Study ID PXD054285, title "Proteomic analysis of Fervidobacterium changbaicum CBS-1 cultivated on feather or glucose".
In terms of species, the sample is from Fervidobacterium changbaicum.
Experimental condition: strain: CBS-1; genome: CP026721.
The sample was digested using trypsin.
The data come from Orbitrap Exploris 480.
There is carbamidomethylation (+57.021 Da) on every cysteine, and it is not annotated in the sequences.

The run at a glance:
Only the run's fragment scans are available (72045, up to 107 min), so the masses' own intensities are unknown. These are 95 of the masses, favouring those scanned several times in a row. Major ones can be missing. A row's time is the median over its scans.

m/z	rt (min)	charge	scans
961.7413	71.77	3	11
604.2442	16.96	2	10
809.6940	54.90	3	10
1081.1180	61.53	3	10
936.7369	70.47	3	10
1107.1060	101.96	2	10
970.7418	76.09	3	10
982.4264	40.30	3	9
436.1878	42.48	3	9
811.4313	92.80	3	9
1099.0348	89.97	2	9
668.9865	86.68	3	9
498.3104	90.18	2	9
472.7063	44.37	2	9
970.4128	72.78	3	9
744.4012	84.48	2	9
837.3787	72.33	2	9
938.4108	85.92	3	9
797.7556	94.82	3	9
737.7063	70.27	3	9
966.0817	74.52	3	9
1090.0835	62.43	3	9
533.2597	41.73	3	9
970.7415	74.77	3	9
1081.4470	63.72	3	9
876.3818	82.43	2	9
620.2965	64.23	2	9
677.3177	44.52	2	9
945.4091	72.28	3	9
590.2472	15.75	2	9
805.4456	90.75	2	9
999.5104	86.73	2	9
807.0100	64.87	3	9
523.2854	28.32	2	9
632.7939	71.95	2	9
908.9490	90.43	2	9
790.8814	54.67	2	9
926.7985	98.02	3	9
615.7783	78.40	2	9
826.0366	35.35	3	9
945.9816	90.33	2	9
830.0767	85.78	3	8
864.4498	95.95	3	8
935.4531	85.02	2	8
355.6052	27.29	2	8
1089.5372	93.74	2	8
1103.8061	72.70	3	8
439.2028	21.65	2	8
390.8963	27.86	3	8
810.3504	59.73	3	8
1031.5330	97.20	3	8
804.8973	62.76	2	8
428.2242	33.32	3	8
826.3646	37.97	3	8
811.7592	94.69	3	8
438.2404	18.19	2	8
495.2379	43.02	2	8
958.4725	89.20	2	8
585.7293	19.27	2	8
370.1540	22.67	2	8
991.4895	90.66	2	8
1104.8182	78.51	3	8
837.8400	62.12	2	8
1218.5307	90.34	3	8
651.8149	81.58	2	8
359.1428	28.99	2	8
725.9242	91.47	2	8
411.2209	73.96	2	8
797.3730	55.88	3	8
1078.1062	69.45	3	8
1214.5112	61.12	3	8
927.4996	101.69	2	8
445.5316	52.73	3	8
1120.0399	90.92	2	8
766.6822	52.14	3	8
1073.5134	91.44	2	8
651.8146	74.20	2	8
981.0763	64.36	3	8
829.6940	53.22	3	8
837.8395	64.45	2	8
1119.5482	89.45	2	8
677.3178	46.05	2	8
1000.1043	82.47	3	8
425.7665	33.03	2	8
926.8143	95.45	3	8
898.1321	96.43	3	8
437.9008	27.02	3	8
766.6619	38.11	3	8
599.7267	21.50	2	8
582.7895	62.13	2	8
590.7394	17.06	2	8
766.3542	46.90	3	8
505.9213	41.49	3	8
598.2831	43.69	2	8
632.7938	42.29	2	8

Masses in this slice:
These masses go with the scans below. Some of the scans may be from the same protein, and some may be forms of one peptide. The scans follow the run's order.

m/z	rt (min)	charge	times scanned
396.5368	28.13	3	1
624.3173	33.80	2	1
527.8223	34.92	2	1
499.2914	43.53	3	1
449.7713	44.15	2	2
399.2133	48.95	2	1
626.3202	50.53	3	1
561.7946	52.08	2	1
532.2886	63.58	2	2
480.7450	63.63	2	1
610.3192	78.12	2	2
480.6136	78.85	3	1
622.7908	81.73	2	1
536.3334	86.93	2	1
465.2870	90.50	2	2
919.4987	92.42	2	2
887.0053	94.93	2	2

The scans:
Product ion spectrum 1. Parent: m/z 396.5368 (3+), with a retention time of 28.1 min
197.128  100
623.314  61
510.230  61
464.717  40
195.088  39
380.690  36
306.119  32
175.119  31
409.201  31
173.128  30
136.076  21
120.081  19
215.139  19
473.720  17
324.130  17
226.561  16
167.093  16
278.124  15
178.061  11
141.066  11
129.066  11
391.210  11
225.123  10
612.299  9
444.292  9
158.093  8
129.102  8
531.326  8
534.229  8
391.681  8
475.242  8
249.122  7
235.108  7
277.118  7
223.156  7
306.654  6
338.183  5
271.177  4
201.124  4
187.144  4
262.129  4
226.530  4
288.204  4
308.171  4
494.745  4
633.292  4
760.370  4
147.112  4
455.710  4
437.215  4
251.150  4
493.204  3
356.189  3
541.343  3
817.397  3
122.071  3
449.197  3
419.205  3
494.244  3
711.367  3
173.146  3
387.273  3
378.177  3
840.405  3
Peak annotations: 175.12 -> y1 | 475.24 -> y3 | 612.30 -> y4 | 306.65 -> y4^2 | 711.37 -> y5 | 356.19 -> y5^2 | 840.41 -> y6 | 494.24 -> y7^2 | 201.12 -> b2 | 158.09 -> y1-NH3 | 173.13 -> a2 | 120.08 -> imm(F) | 136.08 -> imm(Y)
Top hit: TVFEVHYHR
Estimated probability: 98%
Probably co-isolated: ELEGHIDGYR (3+), giving 338.18 -> y2 | 510.23 -> y4 | 623.31 -> y5 | 760.37 -> y6 | 817.40 -> y7

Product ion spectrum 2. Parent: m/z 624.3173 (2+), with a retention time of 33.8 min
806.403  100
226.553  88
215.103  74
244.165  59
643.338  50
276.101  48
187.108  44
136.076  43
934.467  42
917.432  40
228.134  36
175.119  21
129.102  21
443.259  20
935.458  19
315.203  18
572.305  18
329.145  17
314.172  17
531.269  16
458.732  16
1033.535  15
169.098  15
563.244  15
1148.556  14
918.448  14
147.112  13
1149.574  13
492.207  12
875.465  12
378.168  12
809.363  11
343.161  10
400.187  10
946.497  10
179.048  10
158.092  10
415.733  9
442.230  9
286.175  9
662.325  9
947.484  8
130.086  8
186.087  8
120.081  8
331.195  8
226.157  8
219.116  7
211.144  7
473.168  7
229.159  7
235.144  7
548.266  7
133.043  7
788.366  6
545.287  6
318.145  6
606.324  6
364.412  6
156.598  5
Peak annotations: 147.11 -> y1 | 244.17 -> y2 | 315.20 -> y3 | 443.26 -> y4 | 572.31 -> y5 | 643.34 -> y6 | 806.40 -> y7 | 934.47 -> y8 | 1033.54 -> y9 | 1148.56 -> y10 | 215.10 -> b2 | 314.17 -> b3 | 442.23 -> b4 | 129.10 -> y1-H2O | 130.09 -> y1-NH3 | 226.16 -> y2-H2O | 917.43 -> y8-NH3 | 458.73 -> y8-H2O^2 | 187.11 -> a2 | 286.18 -> a3 | 169.10 -> internal AP | 228.13 -> internal VQ | 329.15 -> internal AEQ | 343.16 -> internal DVQ | 492.21 -> internal QYAE | 136.08 -> imm(Y)
Top hit: VDVQYAEQAPK
Estimated probability: 99%

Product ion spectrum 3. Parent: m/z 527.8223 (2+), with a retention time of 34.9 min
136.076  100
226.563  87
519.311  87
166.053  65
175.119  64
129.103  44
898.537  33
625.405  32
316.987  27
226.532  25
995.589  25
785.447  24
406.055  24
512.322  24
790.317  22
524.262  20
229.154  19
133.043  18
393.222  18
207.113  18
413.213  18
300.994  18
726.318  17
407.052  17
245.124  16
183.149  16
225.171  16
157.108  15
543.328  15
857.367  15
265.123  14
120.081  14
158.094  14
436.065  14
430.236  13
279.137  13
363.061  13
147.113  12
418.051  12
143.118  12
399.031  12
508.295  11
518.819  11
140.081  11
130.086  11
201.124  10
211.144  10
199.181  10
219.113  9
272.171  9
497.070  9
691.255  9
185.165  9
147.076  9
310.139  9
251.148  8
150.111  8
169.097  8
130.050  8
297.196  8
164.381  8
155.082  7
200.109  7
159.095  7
Peak annotations: 175.12 -> y1 | 430.24 -> y4 | 543.33 -> y5 | 272.17 -> y5^2 | 785.45 -> y7 | 393.22 -> y7^2 | 898.54 -> y8 | 512.32 -> b4 | 625.41 -> b5 | 157.11 -> y1-H2O | 158.09 -> y1-NH3 | 245.12 -> y2-NH3 | 413.21 -> y4-NH3 | 207.11 -> y4-NH3^2 | 518.82 -> precursor-H2O^2 | 519.31 -> precursor-NH3^2
Top hit: RIIEIPASR
Estimated probability: 99%

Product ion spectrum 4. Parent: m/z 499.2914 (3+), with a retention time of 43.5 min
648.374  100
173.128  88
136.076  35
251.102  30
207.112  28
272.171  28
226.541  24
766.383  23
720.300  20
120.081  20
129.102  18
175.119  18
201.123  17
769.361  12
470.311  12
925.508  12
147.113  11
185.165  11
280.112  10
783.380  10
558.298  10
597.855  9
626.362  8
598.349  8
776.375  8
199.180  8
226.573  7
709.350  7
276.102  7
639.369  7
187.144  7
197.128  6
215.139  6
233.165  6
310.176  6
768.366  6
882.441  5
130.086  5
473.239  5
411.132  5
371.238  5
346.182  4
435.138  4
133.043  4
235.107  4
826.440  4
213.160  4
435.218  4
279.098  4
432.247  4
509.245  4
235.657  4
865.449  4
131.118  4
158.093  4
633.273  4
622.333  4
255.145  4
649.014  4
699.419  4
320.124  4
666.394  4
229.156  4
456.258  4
Peak annotations: 175.12 -> y1 | 470.31 -> y4 | 235.66 -> y4^2 | 699.42 -> y7 | 925.51 -> y9 | 597.86 -> y11^2 | 648.37 -> y12^2 | 201.12 -> b2 | 158.09 -> y1-NH3 | 639.37 -> y12-H2O^2 | 173.13 -> a2 | 371.24 -> internal TLR
Top hit: SITLRPEGTAPVVR
Estimated probability: 90%

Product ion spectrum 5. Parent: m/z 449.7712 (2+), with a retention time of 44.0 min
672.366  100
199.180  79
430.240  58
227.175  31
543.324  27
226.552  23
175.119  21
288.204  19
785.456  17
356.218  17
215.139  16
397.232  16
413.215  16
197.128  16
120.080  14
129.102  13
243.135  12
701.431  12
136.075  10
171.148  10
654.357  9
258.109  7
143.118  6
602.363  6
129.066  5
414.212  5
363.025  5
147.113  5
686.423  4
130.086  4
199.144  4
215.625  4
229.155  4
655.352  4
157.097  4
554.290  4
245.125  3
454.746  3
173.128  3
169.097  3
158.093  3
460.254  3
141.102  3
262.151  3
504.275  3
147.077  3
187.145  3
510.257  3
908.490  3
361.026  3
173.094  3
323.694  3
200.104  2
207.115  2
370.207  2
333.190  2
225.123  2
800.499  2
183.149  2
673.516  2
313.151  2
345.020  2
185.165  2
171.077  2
Against scan 3, this peptide measures about 156.10 Da lighter. The peaks in common include scan 3's y1, y4, y5 and y7. Moved by the same mass: scan 3's b4 to 356.22 (b3 here).
Peak annotations: 175.12 -> y1 | 262.15 -> y2 | 333.19 -> y3 | 430.24 -> y4 | 215.63 -> y4^2 | 543.32 -> y5 | 672.37 -> y6 | 785.46 -> y7 | 227.18 -> b2 | 356.22 -> b3 | 158.09 -> y1-NH3 | 245.13 -> y2-NH3 | 413.22 -> y4-NH3 | 654.36 -> y6-H2O | 199.18 -> a2 | 141.10 -> internal PA-CO | 169.10 -> internal PA | 215.14 -> internal IE-CO | 225.12 -> internal IE-H2O | 243.14 -> internal IE
Top hit: IIEIPASR
Estimated probability: 99%

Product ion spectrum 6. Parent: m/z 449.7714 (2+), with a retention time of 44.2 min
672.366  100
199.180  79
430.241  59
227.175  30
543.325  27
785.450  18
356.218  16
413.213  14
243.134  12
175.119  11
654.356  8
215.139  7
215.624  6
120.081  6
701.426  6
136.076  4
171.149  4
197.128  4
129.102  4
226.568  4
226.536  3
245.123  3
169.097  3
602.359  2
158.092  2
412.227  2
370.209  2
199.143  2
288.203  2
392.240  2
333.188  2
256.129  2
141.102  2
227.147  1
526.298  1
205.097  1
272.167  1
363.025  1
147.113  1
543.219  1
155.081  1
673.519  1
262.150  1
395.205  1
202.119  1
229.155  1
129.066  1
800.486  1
The same precursor as scan 5 and at about the same time. Recurring here: that scan's y1, y2, y3, y4, y4^2, y5, y6 and y7.
Peak annotations: 175.12 -> y1 | 262.15 -> y2 | 333.19 -> y3 | 430.24 -> y4 | 215.62 -> y4^2 | 543.33 -> y5 | 272.17 -> y5^2 | 672.37 -> y6 | 785.45 -> y7 | 227.18 -> b2 | 356.22 -> b3 | 158.09 -> y1-NH3 | 245.12 -> y2-NH3 | 412.23 -> y4-H2O | 413.21 -> y4-NH3 | 526.30 -> y5-NH3 | 654.36 -> y6-H2O | 199.18 -> a2 | 141.10 -> internal PA-CO | 169.10 -> internal PA | 215.14 -> internal IE-CO | 243.13 -> internal IE | 256.13 -> internal PAS
Top hit: IIEIPASR
Estimated probability: 99%

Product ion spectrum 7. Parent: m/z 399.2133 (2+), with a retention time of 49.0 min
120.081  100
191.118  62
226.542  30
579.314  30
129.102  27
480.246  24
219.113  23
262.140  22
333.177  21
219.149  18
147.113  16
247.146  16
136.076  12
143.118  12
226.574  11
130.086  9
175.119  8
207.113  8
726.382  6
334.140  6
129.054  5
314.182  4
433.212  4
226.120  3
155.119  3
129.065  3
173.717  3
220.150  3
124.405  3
Peak annotations: 147.11 -> y1 | 262.14 -> y2 | 333.18 -> y3 | 480.25 -> y4 | 579.31 -> y5 | 726.38 -> y6 | 219.11 -> b2 | 129.10 -> y1-H2O | 130.09 -> y1-NH3 | 191.12 -> a2 | 219.15 -> internal FV-CO | 247.15 -> internal FV | 334.14 -> internal FAD | 433.21 -> internal VFAD | 120.08 -> imm(F) | 220.15 -> internal FV-CO+i
Top hit: AFVFADK
Estimated probability: 99%

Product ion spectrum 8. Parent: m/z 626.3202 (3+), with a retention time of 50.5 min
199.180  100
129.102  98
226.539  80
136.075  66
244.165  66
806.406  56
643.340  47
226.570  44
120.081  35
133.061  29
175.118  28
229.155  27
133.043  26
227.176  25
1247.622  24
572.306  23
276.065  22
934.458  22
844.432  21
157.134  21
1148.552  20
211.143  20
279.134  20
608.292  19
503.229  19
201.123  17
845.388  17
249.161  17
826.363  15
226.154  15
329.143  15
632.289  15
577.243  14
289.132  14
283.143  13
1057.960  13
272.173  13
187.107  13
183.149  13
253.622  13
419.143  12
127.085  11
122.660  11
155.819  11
Compared with scan 2, the neutral mass is about 629.32 Da heavier. Recurring here: that scan's y2, y5, y6, y7, y8 and y10. Moved by the same mass: that scan's b2 to 844.43 (b7 here).
Peak annotations: 244.17 -> y2 | 572.31 -> y5 | 643.34 -> y6 | 806.41 -> y7 | 934.46 -> y8 | 1148.55 -> y10 | 1247.62 -> y11 | 227.18 -> b2 | 844.43 -> b7 | 129.10 -> y1-H2O | 226.15 -> y2-H2O | 199.18 -> a2 | 329.14 -> internal AEQ | 503.23 -> internal DCKV | 133.04 -> imm(C(cam)) | 136.08 -> imm(Y)
Top hit: LLDCKVDVQYAEQAPK
Estimated probability: 99%

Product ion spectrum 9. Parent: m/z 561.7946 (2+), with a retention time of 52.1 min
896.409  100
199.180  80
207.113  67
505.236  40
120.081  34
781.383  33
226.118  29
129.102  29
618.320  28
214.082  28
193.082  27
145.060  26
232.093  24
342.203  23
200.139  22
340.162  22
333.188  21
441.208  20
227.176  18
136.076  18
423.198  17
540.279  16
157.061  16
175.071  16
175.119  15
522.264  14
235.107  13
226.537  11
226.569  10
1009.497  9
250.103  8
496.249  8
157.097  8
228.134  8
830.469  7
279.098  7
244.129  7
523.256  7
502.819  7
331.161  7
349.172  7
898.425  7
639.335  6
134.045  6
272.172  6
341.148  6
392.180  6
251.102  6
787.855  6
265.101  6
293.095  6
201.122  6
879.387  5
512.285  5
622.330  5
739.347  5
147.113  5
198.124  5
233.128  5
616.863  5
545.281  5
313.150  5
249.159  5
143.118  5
Peak annotations: 175.12 -> y1 | 333.19 -> y3 | 505.24 -> y5 | 618.32 -> y6 | 781.38 -> y7 | 896.41 -> y8 | 1009.50 -> y9 | 227.18 -> b2 | 342.20 -> b3 | 879.39 -> y8-NH3 | 496.25 -> y9-H2O^2 | 199.18 -> a2 | 392.18 -> internal IDY | 136.08 -> imm(Y)
Top hit: LIDYIGDSAR
Estimated probability: 98%

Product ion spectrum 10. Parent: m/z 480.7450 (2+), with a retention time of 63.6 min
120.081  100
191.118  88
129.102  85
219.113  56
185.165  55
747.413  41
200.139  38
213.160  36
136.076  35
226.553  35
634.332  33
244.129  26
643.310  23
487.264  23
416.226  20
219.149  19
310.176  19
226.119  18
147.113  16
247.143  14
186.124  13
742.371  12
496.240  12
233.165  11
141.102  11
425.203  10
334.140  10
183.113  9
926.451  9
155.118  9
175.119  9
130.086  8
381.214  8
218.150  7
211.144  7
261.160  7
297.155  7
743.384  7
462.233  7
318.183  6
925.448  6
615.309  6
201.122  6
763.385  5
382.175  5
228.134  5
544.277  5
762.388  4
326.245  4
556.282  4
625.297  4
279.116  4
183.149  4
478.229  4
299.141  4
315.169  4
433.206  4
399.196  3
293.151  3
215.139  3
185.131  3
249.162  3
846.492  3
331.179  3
Compared with scan 7, this peptide measures about 163.06 Da heavier. Shared peaks include that scan's b2. Moved by the same mass: that scan's y1 to 310.18 (y2 here), y2 to 425.20 (y3 here), y3 to 496.24 (y4 here), y4 to 643.31 (y5 here), y5 to 742.37 (y6 here).
Peak annotations: 310.18 -> y2 | 425.20 -> y3 | 496.24 -> y4 | 643.31 -> y5 | 742.37 -> y6 | 219.11 -> b2 | 318.18 -> b3 | 293.15 -> y2-NH3 | 478.23 -> y4-H2O | 625.30 -> y5-H2O | 762.39 -> b7-NH3 | 191.12 -> a2 | 315.17 -> internal ADK | 334.14 -> internal FAD | 433.21 -> internal VFAD | 462.23 -> internal FADK | 120.08 -> imm(F) | 136.08 -> imm(Y)
Top hit: AFVFADKY
Estimated probability: 98%

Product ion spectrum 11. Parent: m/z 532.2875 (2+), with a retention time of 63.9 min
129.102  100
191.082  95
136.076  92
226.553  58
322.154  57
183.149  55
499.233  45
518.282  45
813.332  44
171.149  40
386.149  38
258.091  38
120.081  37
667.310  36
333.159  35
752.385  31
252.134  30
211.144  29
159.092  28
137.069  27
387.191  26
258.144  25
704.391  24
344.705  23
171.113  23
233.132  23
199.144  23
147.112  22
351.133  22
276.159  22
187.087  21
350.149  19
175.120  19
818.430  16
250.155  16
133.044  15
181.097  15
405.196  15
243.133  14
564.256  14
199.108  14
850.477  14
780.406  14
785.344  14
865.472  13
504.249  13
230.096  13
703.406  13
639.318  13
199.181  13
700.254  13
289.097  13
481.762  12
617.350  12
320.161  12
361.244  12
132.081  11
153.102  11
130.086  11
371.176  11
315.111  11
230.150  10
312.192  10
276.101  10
Peak annotations: 361.24 -> y3 | 752.39 -> y6 | 865.47 -> y7 | 481.76 -> y8^2 | 199.11 -> b2 | 312.19 -> b3 | 181.10 -> b2-H2O | 171.11 -> a2 | 120.08 -> imm(F)
Top hit: TPIFEDTKL
Estimated probability: 60%

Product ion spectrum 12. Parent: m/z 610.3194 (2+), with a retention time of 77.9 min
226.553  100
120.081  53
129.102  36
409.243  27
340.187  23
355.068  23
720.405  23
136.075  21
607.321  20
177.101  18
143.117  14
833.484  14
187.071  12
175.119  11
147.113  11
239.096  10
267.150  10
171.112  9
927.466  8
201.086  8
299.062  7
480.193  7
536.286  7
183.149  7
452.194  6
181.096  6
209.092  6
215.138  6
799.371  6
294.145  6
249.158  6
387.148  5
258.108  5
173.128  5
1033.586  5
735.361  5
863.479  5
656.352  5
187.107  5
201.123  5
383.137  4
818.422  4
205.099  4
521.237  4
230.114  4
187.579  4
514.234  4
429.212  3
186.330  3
Peak annotations: 175.12 -> y1 | 536.29 -> y4 | 607.32 -> y5 | 720.41 -> y6 | 833.48 -> y7 | 187.07 -> b2 | 258.11 -> b3 | 387.15 -> b4 | 230.11 -> a3 | 120.08 -> imm(F)
Top hit: ADAELIAFVDR
Estimated probability: 99%

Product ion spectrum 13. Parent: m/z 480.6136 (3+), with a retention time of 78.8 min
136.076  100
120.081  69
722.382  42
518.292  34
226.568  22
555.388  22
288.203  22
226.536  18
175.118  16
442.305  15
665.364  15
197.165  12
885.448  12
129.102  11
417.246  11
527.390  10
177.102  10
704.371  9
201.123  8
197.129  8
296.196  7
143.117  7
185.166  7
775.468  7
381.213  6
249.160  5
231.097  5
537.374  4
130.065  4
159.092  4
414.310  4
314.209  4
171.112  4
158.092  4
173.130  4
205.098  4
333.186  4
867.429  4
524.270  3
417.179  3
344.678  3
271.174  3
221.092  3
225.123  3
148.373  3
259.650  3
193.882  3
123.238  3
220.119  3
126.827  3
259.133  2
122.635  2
Peak annotations: 175.12 -> y1 | 288.20 -> y2 | 417.25 -> y3 | 518.29 -> y4 | 259.65 -> y4^2 | 665.36 -> y5 | 333.19 -> y5^2 | 722.38 -> y6 | 885.45 -> y7 | 442.31 -> b4 | 555.39 -> b5 | 775.47 -> b7 | 158.09 -> y1-NH3 | 271.17 -> y2-NH3 | 704.37 -> y6-H2O | 867.43 -> y7-H2O | 537.37 -> b5-H2O | 414.31 -> a4 | 527.39 -> a5 | 173.13 -> internal LS-CO | 177.10 -> internal GF-CO | 201.12 -> internal LS | 205.10 -> internal GF | 221.09 -> internal YG | 231.10 -> internal TE | 296.20 -> internal LSL-H2O | 314.21 -> internal LSL | 120.08 -> imm(F) | 136.08 -> imm(Y)
Top hit: KLSLLYGFTEIR
Estimated probability: 99%

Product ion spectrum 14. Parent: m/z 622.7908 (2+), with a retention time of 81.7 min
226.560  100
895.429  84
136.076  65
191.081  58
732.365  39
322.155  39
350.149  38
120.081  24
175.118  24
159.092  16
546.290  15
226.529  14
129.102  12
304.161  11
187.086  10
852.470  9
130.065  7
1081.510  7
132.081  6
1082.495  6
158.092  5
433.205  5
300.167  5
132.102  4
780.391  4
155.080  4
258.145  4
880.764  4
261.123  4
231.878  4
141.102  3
Peak annotations: 175.12 -> y1 | 304.16 -> y2 | 433.21 -> y3 | 546.29 -> y4 | 732.37 -> y5 | 895.43 -> y6 | 1081.51 -> y7 | 350.15 -> b2 | 158.09 -> y1-NH3 | 322.16 -> a2 | 136.08 -> imm(Y) | 159.09 -> imm(W)
Top hit: YWYWIEER
Estimated probability: 99%

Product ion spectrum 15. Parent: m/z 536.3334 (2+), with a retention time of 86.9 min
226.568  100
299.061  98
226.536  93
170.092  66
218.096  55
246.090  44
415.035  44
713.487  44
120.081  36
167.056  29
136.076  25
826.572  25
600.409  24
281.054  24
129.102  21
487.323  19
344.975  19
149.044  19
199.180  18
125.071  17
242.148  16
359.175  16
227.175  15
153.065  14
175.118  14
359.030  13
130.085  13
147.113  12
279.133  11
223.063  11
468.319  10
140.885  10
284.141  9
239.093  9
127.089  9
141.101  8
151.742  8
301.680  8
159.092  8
Peak annotations: 147.11 -> y1 | 487.32 -> y5 | 600.41 -> y6 | 713.49 -> y7 | 826.57 -> y8 | 246.09 -> b2 | 359.18 -> b3 | 129.10 -> y1-H2O | 130.09 -> y1-NH3 | 218.10 -> a2 | 242.15 -> internal LGA
Top hit: NMILLGALVK
Estimated probability: 99%

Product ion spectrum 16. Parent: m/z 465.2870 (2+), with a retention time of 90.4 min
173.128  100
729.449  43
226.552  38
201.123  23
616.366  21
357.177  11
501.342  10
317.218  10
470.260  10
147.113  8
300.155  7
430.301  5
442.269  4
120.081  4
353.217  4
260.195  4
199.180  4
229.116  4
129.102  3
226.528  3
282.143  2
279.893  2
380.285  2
Peak annotations: 147.11 -> y1 | 260.20 -> y2 | 317.22 -> y3 | 430.30 -> y4 | 501.34 -> y5 | 616.37 -> y6 | 729.45 -> y7 | 201.12 -> b2 | 129.10 -> y1-H2O | 173.13 -> a2 | 300.16 -> internal LDA | 357.18 -> internal DALG
Top hit: SLLDALGIK
Estimated probability: 99%

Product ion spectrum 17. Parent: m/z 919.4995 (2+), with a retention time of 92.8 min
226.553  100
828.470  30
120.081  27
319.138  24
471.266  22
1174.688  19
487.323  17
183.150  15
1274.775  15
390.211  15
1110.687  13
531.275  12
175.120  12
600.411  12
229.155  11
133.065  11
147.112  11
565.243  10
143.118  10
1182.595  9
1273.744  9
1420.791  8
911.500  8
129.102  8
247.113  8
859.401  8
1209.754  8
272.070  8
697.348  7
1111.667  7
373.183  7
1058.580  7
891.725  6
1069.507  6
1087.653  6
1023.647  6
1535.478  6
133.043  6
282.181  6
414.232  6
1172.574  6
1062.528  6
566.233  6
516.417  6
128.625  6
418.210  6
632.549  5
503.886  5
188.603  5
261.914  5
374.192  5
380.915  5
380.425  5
Against scan 15, the neutral mass is about 766.33 Da heavier. The peaks in common include scan 15's y1, y5 and y6.
Peak annotations: 147.11 -> y1 | 487.32 -> y5 | 600.41 -> y6 | 1087.65 -> y10 | 1174.69 -> y11 | 1273.74 -> y12 | 1420.79 -> y13 | 319.14 -> b3 | 418.21 -> b4 | 565.24 -> b5 | 129.10 -> y1-H2O | 229.16 -> y2-NH3 | 1110.69 -> y11-CH4SO | 1209.75 -> y12-CH4SO | 390.21 -> a4 | 120.08 -> imm(F)
Top hit: FGNVM[+15.9949]VSNM[+15.9949]ILLGALVK
Estimated probability: 99%

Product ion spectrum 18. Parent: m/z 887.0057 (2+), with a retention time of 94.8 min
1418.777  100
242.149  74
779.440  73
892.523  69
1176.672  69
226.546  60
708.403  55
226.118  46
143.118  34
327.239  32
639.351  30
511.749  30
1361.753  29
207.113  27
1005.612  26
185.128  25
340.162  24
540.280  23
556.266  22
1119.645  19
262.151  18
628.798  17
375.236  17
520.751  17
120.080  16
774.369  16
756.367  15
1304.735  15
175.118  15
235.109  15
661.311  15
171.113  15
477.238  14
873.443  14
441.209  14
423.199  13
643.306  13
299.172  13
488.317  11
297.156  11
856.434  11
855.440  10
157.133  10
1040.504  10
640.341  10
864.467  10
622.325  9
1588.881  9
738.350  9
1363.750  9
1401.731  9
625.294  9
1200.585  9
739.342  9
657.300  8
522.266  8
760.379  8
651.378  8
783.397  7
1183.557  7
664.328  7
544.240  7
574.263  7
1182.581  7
Peak annotations: 175.12 -> y1 | 262.15 -> y2 | 375.24 -> y3 | 488.32 -> y4 | 651.38 -> y5 | 708.40 -> y6 | 779.44 -> y7 | 892.52 -> y8 | 1005.61 -> y9 | 1119.65 -> y10 | 1176.67 -> y11 | 1304.74 -> y12 | 1361.75 -> y13 | 1418.78 -> y14 | 1588.88 -> y16 | 185.13 -> b2 | 242.15 -> b3 | 157.13 -> a2 | 143.12 -> internal GI-CO | 171.11 -> internal GI | 299.17 -> internal AGIG
Top hit: IAGIGGQGNLLAGYILSR
Estimated probability: 99%

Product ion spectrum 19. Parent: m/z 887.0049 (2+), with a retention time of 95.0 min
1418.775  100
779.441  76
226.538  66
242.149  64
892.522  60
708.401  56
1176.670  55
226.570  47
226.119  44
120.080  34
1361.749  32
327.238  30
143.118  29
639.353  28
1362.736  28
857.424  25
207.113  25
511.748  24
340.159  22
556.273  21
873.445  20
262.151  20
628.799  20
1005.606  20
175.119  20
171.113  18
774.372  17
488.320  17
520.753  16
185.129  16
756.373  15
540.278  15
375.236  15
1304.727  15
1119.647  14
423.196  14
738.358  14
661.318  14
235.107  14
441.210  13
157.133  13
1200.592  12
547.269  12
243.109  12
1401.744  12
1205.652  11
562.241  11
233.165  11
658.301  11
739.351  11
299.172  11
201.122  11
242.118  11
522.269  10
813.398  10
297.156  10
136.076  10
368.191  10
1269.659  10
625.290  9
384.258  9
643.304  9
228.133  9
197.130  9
The same precursor as scan 18 and at about the same time. Shared peaks include scan 18's y7, y8, y9, y10, y11, y12, y13 and y14.
Peak annotations: 175.12 -> y1 | 262.15 -> y2 | 375.24 -> y3 | 488.32 -> y4 | 708.40 -> y6 | 779.44 -> y7 | 892.52 -> y8 | 1005.61 -> y9 | 1119.65 -> y10 | 1176.67 -> y11 | 1304.73 -> y12 | 1361.75 -> y13 | 1418.78 -> y14 | 185.13 -> b2 | 242.15 -> b3 | 1401.74 -> y14-NH3 | 157.13 -> a2 | 143.12 -> internal GI-CO | 171.11 -> internal GI | 201.12 -> internal LS | 228.13 -> internal NL | 243.11 -> internal GGQ | 299.17 -> internal AGIG | 136.08 -> imm(Y)
Top hit: IAGIGGQGNLLAGYILSR
Estimated probability: 99%

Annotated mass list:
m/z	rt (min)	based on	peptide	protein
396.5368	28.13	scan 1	TVFEVHYHR	hisS
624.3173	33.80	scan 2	VDVQYAEQAPK	hisS
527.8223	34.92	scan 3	RIIEIPASR	Pyruvate oxidoreductase subunit gamma (A0ABX5QRW0)
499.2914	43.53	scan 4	SITLRPEGTAPVVR	hisS
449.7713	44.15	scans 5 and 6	IIEIPASR	Pyruvate oxidoreductase subunit gamma (A0ABX5QRW0)
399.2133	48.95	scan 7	AFVFADK	Pyruvate oxidoreductase subunit gamma (A0ABX5QRW0)
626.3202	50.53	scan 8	LLDCKVDVQYAEQAPK	hisS
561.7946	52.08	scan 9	LIDYIGDSAR	hisS
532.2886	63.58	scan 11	TPIFEDTKL (uncertain)	hisS, if the peptide is right
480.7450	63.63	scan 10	AFVFADKY	Pyruvate oxidoreductase subunit gamma (A0ABX5QRW0)
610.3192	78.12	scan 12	ADAELIAFVDR	hisS
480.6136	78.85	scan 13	KLSLLYGFTEIR	hisS
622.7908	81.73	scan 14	YWYWIEER	hisS
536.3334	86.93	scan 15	NMILLGALVK	Pyruvate oxidoreductase subunit gamma (A0ABX5QRW0)
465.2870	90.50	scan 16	SLLDALGIK	hisS
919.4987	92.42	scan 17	FGNVM[+15.9949]VSNM[+15.9949]ILLGALVK	Pyruvate oxidoreductase subunit gamma (A0ABX5QRW0)
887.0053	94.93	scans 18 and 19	IAGIGGQGNLLAGYILSR	Pyruvate oxidoreductase subunit gamma (A0ABX5QRW0)

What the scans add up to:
- Scans 1, 2, 4, 8, 9, 12, 13, 14 and 16: 9 peptides of Histidine--tRNA ligase (hisS, A0ABX5QSQ8). These scans cover residues 18-25, 28-39, 74-87, 138-148, 204-229, 237-245 and 262-270 of its 421 residues. Scan 11 may belong here too.
- Scans 3, 5, 6, 7, 10, 15, 17, 18 and 19: 7 peptides of Pyruvate oxidoreductase subunit gamma (CBS1_03130, A0ABX5QRW0). These scans cover residues 11-36, 114-122 and 128-144 of its 200 residues.